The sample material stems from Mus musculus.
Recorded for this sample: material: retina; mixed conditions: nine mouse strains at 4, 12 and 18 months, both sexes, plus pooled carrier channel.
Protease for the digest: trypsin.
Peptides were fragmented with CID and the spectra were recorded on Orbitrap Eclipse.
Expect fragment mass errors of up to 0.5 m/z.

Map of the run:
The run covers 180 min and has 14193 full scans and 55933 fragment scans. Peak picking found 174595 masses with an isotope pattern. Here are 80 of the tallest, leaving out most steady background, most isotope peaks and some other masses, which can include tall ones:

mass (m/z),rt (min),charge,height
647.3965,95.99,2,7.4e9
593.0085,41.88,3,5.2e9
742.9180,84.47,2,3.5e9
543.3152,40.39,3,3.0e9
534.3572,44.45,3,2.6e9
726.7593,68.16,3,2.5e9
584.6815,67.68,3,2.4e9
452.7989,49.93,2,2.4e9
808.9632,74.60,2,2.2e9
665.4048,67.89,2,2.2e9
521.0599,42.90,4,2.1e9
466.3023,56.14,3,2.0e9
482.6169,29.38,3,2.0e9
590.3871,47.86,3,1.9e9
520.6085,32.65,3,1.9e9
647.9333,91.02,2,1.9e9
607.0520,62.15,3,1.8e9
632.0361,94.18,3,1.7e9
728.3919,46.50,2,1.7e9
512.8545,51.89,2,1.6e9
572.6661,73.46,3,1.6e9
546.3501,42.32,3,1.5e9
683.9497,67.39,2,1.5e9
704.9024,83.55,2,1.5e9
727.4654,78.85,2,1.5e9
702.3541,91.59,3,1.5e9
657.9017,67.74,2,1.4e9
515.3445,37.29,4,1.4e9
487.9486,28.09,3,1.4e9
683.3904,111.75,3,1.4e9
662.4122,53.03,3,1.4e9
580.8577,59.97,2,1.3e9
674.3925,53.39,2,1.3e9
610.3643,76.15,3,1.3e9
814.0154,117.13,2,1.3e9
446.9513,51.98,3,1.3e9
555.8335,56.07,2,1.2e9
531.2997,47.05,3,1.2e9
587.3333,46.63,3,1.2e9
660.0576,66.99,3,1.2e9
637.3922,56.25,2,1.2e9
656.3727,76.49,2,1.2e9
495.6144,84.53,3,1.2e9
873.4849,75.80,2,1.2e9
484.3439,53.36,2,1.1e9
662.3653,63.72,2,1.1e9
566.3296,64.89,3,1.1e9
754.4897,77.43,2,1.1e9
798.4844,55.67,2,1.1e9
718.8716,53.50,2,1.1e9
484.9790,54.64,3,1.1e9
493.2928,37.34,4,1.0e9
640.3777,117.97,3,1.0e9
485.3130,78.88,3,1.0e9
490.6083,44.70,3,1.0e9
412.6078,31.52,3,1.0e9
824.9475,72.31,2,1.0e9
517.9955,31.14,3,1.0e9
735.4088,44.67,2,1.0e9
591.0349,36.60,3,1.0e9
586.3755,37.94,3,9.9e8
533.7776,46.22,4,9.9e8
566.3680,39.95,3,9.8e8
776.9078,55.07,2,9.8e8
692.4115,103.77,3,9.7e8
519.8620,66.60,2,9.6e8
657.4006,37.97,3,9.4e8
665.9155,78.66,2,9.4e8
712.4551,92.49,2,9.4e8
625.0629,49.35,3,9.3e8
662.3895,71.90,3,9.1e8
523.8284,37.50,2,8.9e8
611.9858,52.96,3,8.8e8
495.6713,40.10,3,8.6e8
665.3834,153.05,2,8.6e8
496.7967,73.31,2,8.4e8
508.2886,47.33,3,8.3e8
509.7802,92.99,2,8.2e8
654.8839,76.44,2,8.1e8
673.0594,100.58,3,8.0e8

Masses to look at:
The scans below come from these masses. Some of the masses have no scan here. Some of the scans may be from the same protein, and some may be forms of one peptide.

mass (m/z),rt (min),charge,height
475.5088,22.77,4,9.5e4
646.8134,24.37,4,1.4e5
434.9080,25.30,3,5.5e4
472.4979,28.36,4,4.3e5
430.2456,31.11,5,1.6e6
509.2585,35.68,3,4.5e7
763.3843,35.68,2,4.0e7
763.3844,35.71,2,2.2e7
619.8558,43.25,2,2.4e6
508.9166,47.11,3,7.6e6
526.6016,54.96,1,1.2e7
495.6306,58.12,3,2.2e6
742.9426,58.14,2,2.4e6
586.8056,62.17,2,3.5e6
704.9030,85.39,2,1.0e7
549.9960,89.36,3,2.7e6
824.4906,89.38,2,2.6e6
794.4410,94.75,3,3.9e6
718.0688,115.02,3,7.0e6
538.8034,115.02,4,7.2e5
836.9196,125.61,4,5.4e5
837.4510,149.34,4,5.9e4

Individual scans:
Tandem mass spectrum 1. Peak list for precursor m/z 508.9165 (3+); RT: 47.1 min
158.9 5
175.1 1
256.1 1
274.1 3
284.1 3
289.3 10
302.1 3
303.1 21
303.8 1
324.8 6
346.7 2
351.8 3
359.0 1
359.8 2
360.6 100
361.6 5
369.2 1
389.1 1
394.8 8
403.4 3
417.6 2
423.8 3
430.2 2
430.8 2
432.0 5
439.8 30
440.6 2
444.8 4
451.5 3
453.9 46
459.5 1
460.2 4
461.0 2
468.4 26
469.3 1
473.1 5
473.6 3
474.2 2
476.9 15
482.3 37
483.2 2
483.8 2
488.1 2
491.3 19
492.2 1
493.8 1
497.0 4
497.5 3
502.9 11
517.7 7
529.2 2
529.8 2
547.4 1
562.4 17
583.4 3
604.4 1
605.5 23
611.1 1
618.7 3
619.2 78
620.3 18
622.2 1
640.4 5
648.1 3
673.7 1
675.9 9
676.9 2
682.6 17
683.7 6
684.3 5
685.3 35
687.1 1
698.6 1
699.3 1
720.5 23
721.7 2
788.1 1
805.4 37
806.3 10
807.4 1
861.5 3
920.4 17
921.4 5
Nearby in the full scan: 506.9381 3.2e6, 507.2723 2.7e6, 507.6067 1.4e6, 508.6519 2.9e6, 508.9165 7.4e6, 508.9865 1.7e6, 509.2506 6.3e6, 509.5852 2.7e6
Possible peptides:
* [+304.2071]-YHDWGAMNAR 0.99
Protein: Gamma-crystallin F (Crygf, Q9CXV3) (or a close relative)
Peak assignments: 360.6 = b3++ or y3 | 619.2 = y6 | 453.9 = b4++ | 482.3 = b5++ | 805.4 = y7 | 468.4 = b1 | 720.5 = b3 | 605.5 = b2 | 491.3 = y4 | 620.3 = y6 13C | 562.4 = y5 | 920.4 = y8 | 806.3 = y7 13C | 675.9 = b9++ | 640.4 = b8++ | 921.4 = y8 13C | 403.4 = y7++ | 583.4 = b7++ | 529.2 = y9++ | 469.3 = b1 13C | 492.2 = y4 13C

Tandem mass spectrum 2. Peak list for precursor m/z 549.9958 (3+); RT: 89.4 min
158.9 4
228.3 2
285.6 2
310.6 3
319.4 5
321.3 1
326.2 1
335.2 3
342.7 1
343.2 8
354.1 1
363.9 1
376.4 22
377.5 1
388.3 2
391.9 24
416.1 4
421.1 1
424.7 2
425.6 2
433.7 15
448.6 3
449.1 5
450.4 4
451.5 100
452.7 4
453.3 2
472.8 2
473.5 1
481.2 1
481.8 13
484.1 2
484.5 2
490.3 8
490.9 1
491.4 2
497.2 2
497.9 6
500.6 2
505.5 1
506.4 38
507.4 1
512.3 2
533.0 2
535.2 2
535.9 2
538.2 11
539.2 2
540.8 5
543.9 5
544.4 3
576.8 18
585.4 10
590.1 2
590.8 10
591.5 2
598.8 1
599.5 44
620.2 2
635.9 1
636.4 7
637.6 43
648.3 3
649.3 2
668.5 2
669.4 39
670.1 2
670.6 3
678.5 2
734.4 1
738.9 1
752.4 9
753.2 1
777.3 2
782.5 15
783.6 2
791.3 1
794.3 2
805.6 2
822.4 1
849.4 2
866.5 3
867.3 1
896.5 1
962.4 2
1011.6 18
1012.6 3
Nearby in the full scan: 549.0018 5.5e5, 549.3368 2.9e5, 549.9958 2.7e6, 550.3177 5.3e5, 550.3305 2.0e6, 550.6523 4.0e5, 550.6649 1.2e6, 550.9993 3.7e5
Possible peptides:
* [+304.2071]-APPVLNDWK[+304.2071] 0.99
Protein: DmX-like protein 2 (Dmxl2, Q8BPN8)
Peak assignments: 451.5 = y1 | 599.5 = b8++ | 669.4 = b4 | 506.4 = b7++ | 391.9 = b5++ | 376.4 = b1 | 1011.6 = b7 | 782.5 = b5 | 433.7 = y4++ | 752.4 = y3 | 490.3 = y5++ | 319.4 = y2++ | 158.9 = Imm-W | 866.5 = y4 | 335.2 = b4++ | 1012.6 = b7 13C | 783.6 = b5 13C | 753.2 = y3 13C | 377.5 = b1 13C

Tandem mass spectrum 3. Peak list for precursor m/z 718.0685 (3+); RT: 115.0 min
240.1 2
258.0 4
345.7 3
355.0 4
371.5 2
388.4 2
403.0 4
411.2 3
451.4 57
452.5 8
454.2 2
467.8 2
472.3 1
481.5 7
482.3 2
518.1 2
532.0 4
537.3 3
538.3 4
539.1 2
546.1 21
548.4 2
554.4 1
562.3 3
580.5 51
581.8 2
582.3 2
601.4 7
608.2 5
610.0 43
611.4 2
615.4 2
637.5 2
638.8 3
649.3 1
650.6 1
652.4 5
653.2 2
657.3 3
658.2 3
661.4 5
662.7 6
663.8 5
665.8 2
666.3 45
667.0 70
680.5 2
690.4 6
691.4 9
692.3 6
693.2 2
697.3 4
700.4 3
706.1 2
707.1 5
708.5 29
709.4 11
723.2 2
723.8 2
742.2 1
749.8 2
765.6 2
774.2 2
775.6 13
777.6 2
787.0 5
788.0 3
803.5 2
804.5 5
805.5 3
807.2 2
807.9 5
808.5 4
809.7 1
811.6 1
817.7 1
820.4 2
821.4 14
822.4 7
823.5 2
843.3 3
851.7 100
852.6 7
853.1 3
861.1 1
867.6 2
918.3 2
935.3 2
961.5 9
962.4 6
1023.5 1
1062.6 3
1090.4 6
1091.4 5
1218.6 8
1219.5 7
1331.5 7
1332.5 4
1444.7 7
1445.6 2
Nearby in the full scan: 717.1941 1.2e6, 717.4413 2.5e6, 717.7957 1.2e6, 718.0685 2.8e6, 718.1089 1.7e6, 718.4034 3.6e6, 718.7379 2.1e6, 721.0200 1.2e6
Possible peptides:
* [+304.2071]-NLENWEQILQEK[+304.2071] 0.99
Protein: DmX-like protein 2 (Dmxl2, Q8BPN8)
Peak assignments: 851.7 = b11++ | 451.4 = y1 | 580.5 = y2 | 666.3 = b8++ | 610.0 = b7++ | 708.5 = y3 | 546.1 = b6++ | 821.4 = y4 | 775.6 = b4 | 709.4 = y3 13C | 691.4 = y3-NH3 | 961.5 = b5 | 452.5 = y1 13C | 1218.6 = b7 | 1219.5 = b7 13C | 1444.7 = b9 | 822.4 = y4 13C | 1331.5 = b8 | 962.4 = b5 13C | 690.4 = y3-H2O | 787.0 = b10++ | 661.4 = b3 | 1332.5 = b8 13C | 532.0 = y6++ | 562.3 = y2-H2O | 1062.6 = y6 | 1445.6 = b9 13C

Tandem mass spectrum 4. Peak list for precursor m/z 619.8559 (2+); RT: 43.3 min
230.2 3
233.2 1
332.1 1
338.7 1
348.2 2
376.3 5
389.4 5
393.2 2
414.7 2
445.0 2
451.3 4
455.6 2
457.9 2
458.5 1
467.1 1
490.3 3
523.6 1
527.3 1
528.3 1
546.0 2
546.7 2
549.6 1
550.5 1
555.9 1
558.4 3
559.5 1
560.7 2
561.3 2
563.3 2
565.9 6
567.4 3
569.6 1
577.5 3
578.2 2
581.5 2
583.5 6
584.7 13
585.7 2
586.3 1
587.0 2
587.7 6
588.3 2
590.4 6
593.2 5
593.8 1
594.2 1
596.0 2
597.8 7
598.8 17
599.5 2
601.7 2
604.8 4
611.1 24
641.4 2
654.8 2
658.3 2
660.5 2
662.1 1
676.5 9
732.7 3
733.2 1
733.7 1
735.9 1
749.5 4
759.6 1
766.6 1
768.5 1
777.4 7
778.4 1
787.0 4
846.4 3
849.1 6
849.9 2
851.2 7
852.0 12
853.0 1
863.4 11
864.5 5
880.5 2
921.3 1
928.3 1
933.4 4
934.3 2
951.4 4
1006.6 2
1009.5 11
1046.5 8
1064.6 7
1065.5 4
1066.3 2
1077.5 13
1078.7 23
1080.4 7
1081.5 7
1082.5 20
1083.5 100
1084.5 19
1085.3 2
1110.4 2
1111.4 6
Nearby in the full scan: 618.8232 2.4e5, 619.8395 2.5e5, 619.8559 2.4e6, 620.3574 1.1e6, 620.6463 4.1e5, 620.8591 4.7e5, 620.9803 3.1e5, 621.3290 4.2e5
Possible peptides:
* [+304.2071]-ANSVTSSLR 0.99
Protein: eIF5-mimic protein 1 (Bzw2, Q91VK1)
Peak assignments: 611.1 = parent-H2O++ | 863.4 = y8 | 676.5 = b4 | 1046.5 = b8-H2O | 777.4 = b5 | 1064.6 = b8 | 376.3 = b1 | 1065.5 = b8 13C | 933.4 = b7-H2O | 951.4 = b7 | 490.3 = b2 | 563.3 = y5 | 778.4 = b5 13C

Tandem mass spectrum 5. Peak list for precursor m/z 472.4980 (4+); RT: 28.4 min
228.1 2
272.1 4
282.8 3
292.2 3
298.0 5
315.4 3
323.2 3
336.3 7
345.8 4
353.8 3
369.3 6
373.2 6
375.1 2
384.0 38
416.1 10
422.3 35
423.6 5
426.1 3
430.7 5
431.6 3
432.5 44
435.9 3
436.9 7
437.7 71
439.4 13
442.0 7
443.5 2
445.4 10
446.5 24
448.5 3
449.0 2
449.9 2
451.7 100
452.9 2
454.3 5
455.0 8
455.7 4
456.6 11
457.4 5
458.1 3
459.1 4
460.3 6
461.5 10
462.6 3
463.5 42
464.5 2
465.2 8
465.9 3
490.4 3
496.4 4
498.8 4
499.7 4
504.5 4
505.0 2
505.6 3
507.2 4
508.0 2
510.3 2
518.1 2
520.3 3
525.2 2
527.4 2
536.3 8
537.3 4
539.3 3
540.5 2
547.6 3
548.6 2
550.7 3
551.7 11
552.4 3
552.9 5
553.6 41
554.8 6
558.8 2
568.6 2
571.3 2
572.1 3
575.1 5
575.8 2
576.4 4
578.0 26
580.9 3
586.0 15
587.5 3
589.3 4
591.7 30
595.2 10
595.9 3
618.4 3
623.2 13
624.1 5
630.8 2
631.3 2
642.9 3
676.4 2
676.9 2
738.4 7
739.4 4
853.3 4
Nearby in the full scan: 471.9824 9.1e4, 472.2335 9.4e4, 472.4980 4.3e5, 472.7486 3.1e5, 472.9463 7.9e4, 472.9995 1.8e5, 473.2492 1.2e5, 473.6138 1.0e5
Possible peptides:
* [+304.2071]-K[+304.2071]HC[+57.0215]DDSYTPR 0.99
Protein: Oxygen-dependent coproporphyrinogen-III oxidase, mitochondrial (Cpox, P36552)
Peak assignments: 451.7 = b6+++ | 437.7 = b2++ | 422.3 = b5+++ | 623.2 = y5 | 536.3 = y4 | 738.4 = y6 | 624.1 = y5 13C | 739.4 = y6 13C | 537.3 = y4 13C | 272.1 = y2

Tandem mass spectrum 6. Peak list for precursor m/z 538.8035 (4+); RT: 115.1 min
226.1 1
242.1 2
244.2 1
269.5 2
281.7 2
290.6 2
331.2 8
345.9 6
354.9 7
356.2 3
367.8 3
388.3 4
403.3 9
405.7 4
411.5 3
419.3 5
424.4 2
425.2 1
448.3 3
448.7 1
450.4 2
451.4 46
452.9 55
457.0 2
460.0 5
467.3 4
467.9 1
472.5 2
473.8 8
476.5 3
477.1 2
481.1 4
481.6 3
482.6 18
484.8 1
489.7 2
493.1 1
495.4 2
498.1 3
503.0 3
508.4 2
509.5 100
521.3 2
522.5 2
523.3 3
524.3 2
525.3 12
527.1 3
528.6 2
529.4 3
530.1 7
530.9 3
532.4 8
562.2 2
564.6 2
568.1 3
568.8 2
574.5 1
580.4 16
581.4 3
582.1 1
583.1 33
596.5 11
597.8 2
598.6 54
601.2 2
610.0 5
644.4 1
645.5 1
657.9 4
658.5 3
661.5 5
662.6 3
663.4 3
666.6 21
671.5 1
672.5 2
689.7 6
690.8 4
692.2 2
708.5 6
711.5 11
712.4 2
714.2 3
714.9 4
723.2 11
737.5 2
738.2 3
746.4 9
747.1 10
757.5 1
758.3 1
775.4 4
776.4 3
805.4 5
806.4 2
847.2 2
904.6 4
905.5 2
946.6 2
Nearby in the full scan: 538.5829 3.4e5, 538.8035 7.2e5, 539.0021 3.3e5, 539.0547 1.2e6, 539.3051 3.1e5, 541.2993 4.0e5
The same neutral mass as scan 3, in a different charge state and at about the same time. Shared peaks include that scan's b3, b4, b8++, y1, y2 and y3.
Possible peptides:
* [+304.2071]-NLENWEQILQEK[+304.2071] 0.99
Protein: DmX-like protein 2 (Dmxl2, Q8BPN8)
Peak assignments: 451.4 = y1 | 666.6 = b8++ | 580.4 = y2 | 596.5 = y7++ | 723.2 = b9++ | 746.4 = y9++ | 331.2 = b3++ | 532.4 = b2 | 708.5 = y3 | 661.5 = b3 | 419.3 = b1 | 775.4 = b4 | 581.4 = y2 13C | 662.6 = b3 13C

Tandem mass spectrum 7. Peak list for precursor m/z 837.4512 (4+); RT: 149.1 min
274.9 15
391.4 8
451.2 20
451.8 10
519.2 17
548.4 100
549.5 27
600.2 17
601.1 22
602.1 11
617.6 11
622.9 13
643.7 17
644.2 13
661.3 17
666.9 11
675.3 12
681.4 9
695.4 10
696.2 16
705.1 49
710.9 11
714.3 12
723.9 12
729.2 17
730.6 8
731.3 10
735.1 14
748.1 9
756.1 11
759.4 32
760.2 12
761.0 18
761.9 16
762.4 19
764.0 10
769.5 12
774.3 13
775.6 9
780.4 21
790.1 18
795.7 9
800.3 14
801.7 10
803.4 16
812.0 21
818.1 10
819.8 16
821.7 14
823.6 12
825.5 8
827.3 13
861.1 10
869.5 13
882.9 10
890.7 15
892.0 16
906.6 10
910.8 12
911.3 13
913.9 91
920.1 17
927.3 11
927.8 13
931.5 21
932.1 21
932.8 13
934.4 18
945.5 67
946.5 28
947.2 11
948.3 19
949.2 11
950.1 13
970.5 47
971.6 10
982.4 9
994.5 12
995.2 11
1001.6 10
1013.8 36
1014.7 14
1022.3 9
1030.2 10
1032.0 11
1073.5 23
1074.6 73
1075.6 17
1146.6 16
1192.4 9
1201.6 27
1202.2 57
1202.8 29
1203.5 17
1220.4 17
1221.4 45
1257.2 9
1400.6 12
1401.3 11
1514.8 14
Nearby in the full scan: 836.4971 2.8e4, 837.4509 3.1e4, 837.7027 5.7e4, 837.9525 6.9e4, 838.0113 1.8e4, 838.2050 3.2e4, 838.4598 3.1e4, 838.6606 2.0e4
Possible peptides:
* [+304.2071]-SAPAQWPGVSSLINLLSSAQDEDQPK[+304.2071] 0.99
Protein: DmX-like protein 2 (Dmxl2, Q8BPN8)
Peak assignments: 548.4 = y2 | 913.9 = b15++ | 945.5 = b6 | 705.1 = y10++ | 970.5 = b16++ | 1013.8 = b17++ | 759.4 = b5 | 946.5 = b6 13C | 549.5 = y2 13C | 1201.6 = y20++ | 931.5 = y14++ | 451.2 = y1 | 1146.6 = y7-NH3 | 274.9 = y2++ | 818.1 = y12++

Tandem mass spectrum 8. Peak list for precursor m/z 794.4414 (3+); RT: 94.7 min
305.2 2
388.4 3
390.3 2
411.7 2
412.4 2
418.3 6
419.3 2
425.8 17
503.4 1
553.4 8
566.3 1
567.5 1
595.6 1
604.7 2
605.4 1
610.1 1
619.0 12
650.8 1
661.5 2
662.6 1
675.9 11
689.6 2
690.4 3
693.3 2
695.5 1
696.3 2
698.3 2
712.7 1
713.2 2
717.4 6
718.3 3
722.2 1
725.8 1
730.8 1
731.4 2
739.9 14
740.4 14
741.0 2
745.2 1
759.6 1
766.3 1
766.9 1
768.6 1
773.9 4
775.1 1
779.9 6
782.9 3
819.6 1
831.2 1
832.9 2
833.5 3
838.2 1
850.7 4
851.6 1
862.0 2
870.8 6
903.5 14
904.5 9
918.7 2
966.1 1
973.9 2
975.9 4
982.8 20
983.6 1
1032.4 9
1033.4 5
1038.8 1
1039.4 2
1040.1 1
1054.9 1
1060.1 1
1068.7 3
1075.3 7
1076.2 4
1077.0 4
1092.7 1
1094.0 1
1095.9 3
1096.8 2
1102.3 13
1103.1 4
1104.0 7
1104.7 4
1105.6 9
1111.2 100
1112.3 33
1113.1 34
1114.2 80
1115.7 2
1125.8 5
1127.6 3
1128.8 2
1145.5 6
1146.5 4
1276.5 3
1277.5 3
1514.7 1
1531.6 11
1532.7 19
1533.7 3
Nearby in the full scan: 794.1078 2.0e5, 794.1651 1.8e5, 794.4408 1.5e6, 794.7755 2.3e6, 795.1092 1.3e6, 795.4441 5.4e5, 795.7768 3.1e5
Possible peptides:
* [+304.2071]-LK[+304.2071]PGTMIEWGNNWAR 0.99
Protein: Protein NipSnap homolog 1 (Nipsnap1, O55125)
Peak assignments: 982.8 = y14++ | 425.8 = b2++ | 740.4 = b8++ | 903.5 = y7 | 619.0 = b6++ | 675.9 = b7++ | 1531.6 = y13 | 1105.6 = b5 | 904.5 = y7 13C | 1032.4 = y8 | 553.4 = b5++ | 1104.0 = b14++ | 717.4 = y6 | 418.3 = b1 | 1145.5 = y9 | 1033.4 = y8 13C | 1146.5 = y9 13C | 850.7 = b2 | 1276.5 = y10 | 718.3 = y6 13C | 1068.7 = b13++ | 1127.6 = y9-H2O | 1277.5 = y10 13C | 689.6 = y11++ | 1128.8 = y9-H2O 13C | 419.3 = b1 13C | 851.6 = b2 13C

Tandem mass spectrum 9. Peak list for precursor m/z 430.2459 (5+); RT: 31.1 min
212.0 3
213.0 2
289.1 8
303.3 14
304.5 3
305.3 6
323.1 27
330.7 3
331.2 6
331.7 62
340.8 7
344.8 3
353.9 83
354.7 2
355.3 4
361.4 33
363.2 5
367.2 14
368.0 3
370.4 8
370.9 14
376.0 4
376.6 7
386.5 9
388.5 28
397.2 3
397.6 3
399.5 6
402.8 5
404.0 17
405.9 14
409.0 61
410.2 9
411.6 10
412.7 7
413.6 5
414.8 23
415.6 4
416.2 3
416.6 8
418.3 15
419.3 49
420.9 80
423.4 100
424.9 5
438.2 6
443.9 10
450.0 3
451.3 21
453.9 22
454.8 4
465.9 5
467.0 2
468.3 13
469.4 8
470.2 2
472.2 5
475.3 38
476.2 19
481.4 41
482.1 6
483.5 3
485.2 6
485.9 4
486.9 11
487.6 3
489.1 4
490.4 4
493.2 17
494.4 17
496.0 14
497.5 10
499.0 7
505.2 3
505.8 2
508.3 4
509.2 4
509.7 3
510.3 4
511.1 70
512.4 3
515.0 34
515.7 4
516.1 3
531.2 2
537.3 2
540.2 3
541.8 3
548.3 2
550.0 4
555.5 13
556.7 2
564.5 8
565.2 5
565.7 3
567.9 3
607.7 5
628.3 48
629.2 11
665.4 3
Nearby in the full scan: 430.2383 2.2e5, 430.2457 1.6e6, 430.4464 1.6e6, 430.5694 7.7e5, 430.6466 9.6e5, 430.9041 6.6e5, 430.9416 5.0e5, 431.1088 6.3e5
Possible peptides:
* [+304.2071]-YHTINGHNAEVRK[+304.2071] 0.95
Protein: Heterogeneous nuclear ribonucleoproteins A2/B1 (Hnrnpa2b1, O88569)
Peak assignments: 353.9 = b3++ or y3++ | 511.1 = y6++ | 481.4 = b10+++ or y10+++ | 453.9 = y5++ | 451.3 = y1 | 418.3 = y4++ | 405.9 = y8+++ | 496.0 = b6++ | 303.3 = b2++ | 468.3 = b1 | 486.9 = b6-H2O++ | 443.9 = y9+++ | 564.5 = b7++

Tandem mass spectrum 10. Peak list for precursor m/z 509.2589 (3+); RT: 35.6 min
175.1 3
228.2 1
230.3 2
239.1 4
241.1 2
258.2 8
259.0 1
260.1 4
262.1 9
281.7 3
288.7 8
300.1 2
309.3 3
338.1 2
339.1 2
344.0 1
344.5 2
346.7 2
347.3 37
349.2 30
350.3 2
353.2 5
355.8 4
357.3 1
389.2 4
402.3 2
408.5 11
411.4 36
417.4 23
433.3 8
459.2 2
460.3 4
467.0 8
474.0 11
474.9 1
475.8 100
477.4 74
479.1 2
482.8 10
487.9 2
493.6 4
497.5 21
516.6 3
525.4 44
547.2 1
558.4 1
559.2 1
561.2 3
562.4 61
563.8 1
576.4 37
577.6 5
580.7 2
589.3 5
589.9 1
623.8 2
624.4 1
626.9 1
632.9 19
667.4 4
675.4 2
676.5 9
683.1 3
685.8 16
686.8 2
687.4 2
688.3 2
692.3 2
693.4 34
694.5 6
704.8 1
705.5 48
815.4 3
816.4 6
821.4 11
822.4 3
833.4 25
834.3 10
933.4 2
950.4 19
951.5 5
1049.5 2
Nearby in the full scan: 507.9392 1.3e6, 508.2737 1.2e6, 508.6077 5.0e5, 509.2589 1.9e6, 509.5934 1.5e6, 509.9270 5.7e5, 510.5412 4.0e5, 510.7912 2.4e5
Possible peptides:
* [+304.2071]-QEMQEVQSSR 0.99
Protein: Heterogeneous nuclear ribonucleoproteins A2/B1 (Hnrnpa2b1, O88569)
Peak assignments: 475.8 = b5++ | 477.4 = y4 | 562.4 = b2 | 705.5 = y6 | 525.4 = b6++ | 347.3 = b3++ | 576.4 = y5 | 411.4 = b4++ | 693.4 = b3 | 349.2 = y3 | 833.4 = y7 | 417.4 = y7++ | 950.4 = b5 | 632.9 = b8++ | 474.0 = y8-H2O++ | 821.4 = b4 | 834.3 = y7 13C | 482.8 = y8++ | 676.5 = b9++ | 262.1 = y2 | 433.3 = b1 | 467.0 = b5-H2O++ | 288.7 = y5++ | 694.5 = b3 13C | 816.4 = y7-NH3 | 577.6 = y5 13C | 353.2 = y6++ | 589.3 = b7++ | 951.5 = b5 13C | 667.4 = b9-H2O++ | 460.3 = y4-NH3 | 822.4 = b4 13C | 459.2 = y4-H2O | 675.4 = b3-H2O | 350.3 = y3 13C | 1049.5 = b6

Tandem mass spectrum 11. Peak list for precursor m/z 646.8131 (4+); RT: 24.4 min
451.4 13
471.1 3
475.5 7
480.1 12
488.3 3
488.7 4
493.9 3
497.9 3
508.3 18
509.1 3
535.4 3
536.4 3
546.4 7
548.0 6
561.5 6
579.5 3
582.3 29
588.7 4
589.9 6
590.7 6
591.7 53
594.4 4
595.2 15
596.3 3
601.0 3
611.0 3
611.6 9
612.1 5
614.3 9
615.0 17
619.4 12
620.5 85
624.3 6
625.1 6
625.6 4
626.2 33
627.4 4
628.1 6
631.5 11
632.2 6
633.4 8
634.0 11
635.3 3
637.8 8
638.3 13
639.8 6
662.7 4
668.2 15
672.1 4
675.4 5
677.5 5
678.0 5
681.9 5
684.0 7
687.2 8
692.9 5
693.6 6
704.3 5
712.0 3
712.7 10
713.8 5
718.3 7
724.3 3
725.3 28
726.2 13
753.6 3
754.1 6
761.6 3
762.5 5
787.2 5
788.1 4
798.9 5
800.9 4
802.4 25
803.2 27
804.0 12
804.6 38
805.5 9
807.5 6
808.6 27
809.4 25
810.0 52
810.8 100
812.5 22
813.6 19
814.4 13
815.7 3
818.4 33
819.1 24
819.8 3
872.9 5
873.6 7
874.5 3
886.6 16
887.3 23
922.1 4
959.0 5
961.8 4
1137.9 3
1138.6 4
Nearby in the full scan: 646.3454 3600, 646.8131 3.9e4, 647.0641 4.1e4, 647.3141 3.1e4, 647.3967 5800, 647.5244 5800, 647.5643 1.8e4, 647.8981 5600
Possible peptides:
* [+304.2071]-SHTGDRPYQC[+57.0215]EHSGC[+57.0215]GK[+304.2071] 0.99
Protein: Zinc finger protein 143 (Znf143, O70230)
Peak assignments: 591.7 = b12+++ | 818.4 = b11++ | 725.3 = y4 | 802.4 = b5 | 887.3 = b12++ | 812.5 = y5 | 508.3 = y2 | 595.2 = y12+++ | 668.2 = y3 | 726.2 = y4 13C | 451.4 = y1

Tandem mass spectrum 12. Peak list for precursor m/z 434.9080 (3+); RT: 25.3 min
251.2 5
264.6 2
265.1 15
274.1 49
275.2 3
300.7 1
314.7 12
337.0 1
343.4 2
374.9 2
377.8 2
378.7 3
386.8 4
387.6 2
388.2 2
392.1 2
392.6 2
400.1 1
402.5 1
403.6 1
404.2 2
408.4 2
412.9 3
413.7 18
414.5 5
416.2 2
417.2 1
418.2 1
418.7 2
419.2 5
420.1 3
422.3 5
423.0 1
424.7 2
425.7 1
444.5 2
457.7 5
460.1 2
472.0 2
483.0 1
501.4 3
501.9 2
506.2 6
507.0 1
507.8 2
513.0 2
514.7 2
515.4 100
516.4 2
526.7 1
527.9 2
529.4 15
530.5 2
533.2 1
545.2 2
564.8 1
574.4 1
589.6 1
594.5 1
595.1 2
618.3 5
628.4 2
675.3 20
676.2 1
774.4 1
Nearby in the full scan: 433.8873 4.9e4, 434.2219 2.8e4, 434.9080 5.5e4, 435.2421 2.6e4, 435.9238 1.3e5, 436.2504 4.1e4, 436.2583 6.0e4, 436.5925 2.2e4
Possible peptides:
* [+304.2071]-SHVGSAADVR 0.99
Protein: Liprin-alpha 4 (Ppfia4, B8QI36)
Peak assignments: 515.4 = b8++ | 274.1 = y2 | 675.3 = y7 | 413.7 = b6-H2O++ or b6-NH3++ | 265.1 = b2++ | 529.4 = b2 | 314.7 = b3++ | 506.2 = b8-H2O++ | 457.7 = b7++ | 618.3 = y6 | 422.3 = b6++ | 386.8 = b5++ | 392.1 = b1 | 530.5 = b2 13C | 676.2 = y7 13C

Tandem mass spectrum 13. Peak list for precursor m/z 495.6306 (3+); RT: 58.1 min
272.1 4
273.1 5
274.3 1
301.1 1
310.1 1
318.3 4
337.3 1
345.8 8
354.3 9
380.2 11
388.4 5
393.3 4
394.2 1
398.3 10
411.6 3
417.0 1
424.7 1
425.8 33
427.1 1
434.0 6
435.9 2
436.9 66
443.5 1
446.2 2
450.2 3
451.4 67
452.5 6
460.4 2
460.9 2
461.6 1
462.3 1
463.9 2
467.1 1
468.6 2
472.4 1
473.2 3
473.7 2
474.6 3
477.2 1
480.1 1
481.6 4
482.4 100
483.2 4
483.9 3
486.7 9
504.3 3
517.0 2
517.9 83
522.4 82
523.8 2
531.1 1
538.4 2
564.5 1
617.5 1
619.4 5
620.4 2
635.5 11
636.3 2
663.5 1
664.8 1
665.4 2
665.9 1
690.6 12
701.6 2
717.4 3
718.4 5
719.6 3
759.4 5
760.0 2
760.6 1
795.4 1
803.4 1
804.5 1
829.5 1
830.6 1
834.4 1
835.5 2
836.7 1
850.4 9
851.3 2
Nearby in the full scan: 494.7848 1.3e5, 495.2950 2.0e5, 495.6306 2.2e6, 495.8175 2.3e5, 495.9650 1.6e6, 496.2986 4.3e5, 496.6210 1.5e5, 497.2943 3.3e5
Possible peptides:
* [+304.2071]-SVQAC[+57.0215]LAK[+304.2071] 0.99
Protein: DmX-like protein 2 (Dmxl2, Q8BPN8)
Peak assignments: 482.4 = b6++ | 517.9 = b7++ | 522.4 = y2 | 451.4 = y1 | 425.8 = b5++ | 690.6 = b4 | 635.5 = y3 | 398.3 = y4++ | 850.4 = b5 | 345.8 = b4++ | 452.5 = y1 13C | 434.0 = y5++ | 619.4 = b3 | 318.3 = y3++ | 504.3 = y2-H2O | 851.3 = b5 13C | 620.4 = b3 13C | 636.3 = y3 13C

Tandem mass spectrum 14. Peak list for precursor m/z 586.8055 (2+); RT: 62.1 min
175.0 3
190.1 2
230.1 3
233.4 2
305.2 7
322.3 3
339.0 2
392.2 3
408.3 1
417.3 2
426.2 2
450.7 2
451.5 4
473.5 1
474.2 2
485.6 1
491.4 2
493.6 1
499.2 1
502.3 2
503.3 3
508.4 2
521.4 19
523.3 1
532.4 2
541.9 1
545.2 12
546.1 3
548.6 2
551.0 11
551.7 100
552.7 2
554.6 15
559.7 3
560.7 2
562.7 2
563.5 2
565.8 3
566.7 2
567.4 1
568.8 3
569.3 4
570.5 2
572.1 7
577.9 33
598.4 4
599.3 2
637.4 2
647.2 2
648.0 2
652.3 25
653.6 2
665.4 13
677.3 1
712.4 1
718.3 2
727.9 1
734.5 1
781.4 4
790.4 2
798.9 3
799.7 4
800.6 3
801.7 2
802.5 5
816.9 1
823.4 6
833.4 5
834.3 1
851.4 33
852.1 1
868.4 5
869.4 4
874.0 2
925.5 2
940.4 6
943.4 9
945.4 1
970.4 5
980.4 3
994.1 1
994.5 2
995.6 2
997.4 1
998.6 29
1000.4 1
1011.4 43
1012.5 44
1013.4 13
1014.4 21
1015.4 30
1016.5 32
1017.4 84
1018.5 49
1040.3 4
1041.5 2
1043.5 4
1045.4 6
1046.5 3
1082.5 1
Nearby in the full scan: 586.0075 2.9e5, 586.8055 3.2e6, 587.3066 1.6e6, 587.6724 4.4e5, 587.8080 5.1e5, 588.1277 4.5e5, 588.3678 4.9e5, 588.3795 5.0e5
Possible peptides:
* [+304.2071]-SEGSWFR 0.99
Protein: Protein NipSnap homolog 1 (Nipsnap1, O55125)
Peak assignments: 577.9 = parent-H2O++ | 851.4 = b5 | 998.6 = b6 | 652.3 = y5 | 521.4 = b2 | 665.4 = b4 | 305.2 = y2-NH3 | 833.4 = b5-H2O | 781.4 = y6 | 175.0 = y1 | 503.3 = b2-H2O | 392.2 = b1 | 322.3 = y2 | 980.4 = b6-H2O | 834.3 = b5-H2O 13C

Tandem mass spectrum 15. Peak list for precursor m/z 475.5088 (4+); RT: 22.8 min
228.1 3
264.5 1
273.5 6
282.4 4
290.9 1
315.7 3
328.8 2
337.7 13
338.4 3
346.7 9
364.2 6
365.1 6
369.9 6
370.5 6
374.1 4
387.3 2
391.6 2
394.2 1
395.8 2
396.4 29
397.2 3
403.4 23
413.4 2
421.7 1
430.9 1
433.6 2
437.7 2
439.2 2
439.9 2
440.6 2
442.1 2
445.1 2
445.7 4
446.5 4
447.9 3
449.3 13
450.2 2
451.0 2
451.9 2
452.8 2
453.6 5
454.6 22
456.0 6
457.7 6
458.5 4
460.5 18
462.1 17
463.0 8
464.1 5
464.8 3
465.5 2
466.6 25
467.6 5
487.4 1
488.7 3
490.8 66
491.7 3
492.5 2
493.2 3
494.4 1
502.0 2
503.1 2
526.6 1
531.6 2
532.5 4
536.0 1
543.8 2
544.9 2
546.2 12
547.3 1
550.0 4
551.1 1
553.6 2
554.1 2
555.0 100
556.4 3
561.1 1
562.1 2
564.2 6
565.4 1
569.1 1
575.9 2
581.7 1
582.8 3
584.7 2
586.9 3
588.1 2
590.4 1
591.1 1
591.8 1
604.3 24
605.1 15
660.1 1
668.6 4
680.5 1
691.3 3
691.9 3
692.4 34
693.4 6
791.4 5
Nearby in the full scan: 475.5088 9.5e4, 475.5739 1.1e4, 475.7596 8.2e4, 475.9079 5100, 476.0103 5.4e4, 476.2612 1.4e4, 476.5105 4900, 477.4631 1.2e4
Possible peptides:
* [+304.2071]-GTTQVQGGTAEHRPR 0.99
Protein: Protein TANC1 (Tanc1, Q0VGY8)
Peak assignments: 555.0 = y10++ | 490.8 = y9++ | 692.4 = b4 | 396.4 = b5++ | 604.3 = y11++ | 403.4 = y11+++ | 462.1 = y8++ | 546.2 = b3-H2O or y10-NH3++ | 346.7 = b4++ | 564.2 = b3 | 693.4 = b4 13C | 791.4 = b5

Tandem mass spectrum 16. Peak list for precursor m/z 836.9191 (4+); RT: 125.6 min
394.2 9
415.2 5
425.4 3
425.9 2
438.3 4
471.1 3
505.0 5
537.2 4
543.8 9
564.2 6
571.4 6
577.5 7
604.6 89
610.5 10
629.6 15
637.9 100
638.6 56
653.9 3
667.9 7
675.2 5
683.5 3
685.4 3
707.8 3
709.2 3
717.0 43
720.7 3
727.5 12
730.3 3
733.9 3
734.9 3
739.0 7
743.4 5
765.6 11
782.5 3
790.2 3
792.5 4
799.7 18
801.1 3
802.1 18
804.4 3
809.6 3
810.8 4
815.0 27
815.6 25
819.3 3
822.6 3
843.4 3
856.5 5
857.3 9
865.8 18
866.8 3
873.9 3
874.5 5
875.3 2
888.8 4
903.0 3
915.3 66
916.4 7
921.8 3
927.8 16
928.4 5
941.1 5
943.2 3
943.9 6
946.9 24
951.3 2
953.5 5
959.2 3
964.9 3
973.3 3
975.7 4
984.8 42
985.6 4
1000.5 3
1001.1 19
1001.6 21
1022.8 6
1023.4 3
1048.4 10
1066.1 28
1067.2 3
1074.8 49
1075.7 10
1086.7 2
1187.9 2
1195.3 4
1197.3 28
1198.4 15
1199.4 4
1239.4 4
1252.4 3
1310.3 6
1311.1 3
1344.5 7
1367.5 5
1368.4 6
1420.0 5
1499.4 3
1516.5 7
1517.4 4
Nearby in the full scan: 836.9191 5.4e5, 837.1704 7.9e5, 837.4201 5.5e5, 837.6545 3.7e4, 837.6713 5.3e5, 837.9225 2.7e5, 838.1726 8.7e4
Possible peptides:
* [+304.2071]-YGAFVK[+304.2071]PSAVTVGDFPEEDYGLDEM 0.99
Protein: Tubulin-folding cofactor B (Tbcb, Q9D1E6)
Peak assignments: 637.9 = b6++ | 915.3 = b12++ | 1074.8 = b15++ | 1197.3 = y10 | 1066.1 = b15-NH3++ or b15-H2O++ | 815.0 = b10++ | 1001.1 = b14++ | 865.8 = b11++ | 1198.4 = y10 13C | 727.5 = y6 | 765.6 = b9++ | 394.2 = y3 | 1516.5 = y13 | 1344.5 = y11 | 564.2 = y5 | 743.4 = b4 | 1517.4 = y13 13C

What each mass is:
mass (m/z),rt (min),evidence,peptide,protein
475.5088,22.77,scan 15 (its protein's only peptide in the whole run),[+304.2071]-GTTQVQGGTAEHRPR,Tanc1 (rests on one peptide)
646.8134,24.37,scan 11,[+304.2071]-SHTGDRPYQC[+57.0215]EHSGC[+57.0215]GK[+304.2071],Znf143
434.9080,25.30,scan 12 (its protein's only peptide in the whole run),[+304.2071]-SHVGSAADVR,Ppfia4 (rests on one peptide)
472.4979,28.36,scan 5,[+304.2071]-K[+304.2071]HC[+57.0215]DDSYTPR,Cpox
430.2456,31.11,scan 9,[+304.2071]-YHTINGHNAEVRK[+304.2071],Hnrnpa2b1
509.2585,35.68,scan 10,[+304.2071]-QEMQEVQSSR,Hnrnpa2b1
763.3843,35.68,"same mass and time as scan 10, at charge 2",[+304.2071]-QEMQEVQSSR,Hnrnpa2b1
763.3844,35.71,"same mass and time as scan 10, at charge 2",[+304.2071]-QEMQEVQSSR,Hnrnpa2b1
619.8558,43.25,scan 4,[+304.2071]-ANSVTSSLR,Bzw2
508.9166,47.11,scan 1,[+304.2071]-YHDWGAMNAR,Crygf (or a close relative)
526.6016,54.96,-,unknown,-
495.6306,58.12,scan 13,[+304.2071]-SVQAC[+57.0215]LAK[+304.2071],Dmxl2
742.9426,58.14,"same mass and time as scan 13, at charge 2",[+304.2071]-SVQAC[+57.0215]LAK[+304.2071],Dmxl2
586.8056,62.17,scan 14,[+304.2071]-SEGSWFR,Nipsnap1
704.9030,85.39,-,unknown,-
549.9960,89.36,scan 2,[+304.2071]-APPVLNDWK[+304.2071],Dmxl2
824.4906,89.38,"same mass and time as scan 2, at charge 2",[+304.2071]-APPVLNDWK[+304.2071],Dmxl2
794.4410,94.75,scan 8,[+304.2071]-LK[+304.2071]PGTMIEWGNNWAR,Nipsnap1
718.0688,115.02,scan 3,[+304.2071]-NLENWEQILQEK[+304.2071],Dmxl2
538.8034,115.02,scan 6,[+304.2071]-NLENWEQILQEK[+304.2071],Dmxl2
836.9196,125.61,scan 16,[+304.2071]-YGAFVK[+304.2071]PSAVTVGDFPEEDYGLDEM,Tbcb
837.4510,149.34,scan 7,[+304.2071]-SAPAQWPGVSSLINLLSSAQDEDQPK[+304.2071],Dmxl2

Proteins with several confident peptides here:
- Scans 2, 3, 6, 7 and 13: 4 peptides of DmX-like protein 2 (Dmxl2, Q8BPN8). These scans cover residues 153-161, 917-924, 2309-2334 and 2545-2556 of its 3032 residues.
- Scans 8 and 14: 2 peptides of Protein NipSnap homolog 1 (Nipsnap1, O55125). These scans cover residues 39-45 and 192-206 of its 284 residues.
- Scans 9 and 10: 2 peptides of Heterogeneous nuclear ribonucleoproteins A2/B1 (Hnrnpa2b1, O88569). These scans cover residues 174-186 and 191-200 of its 353 residues.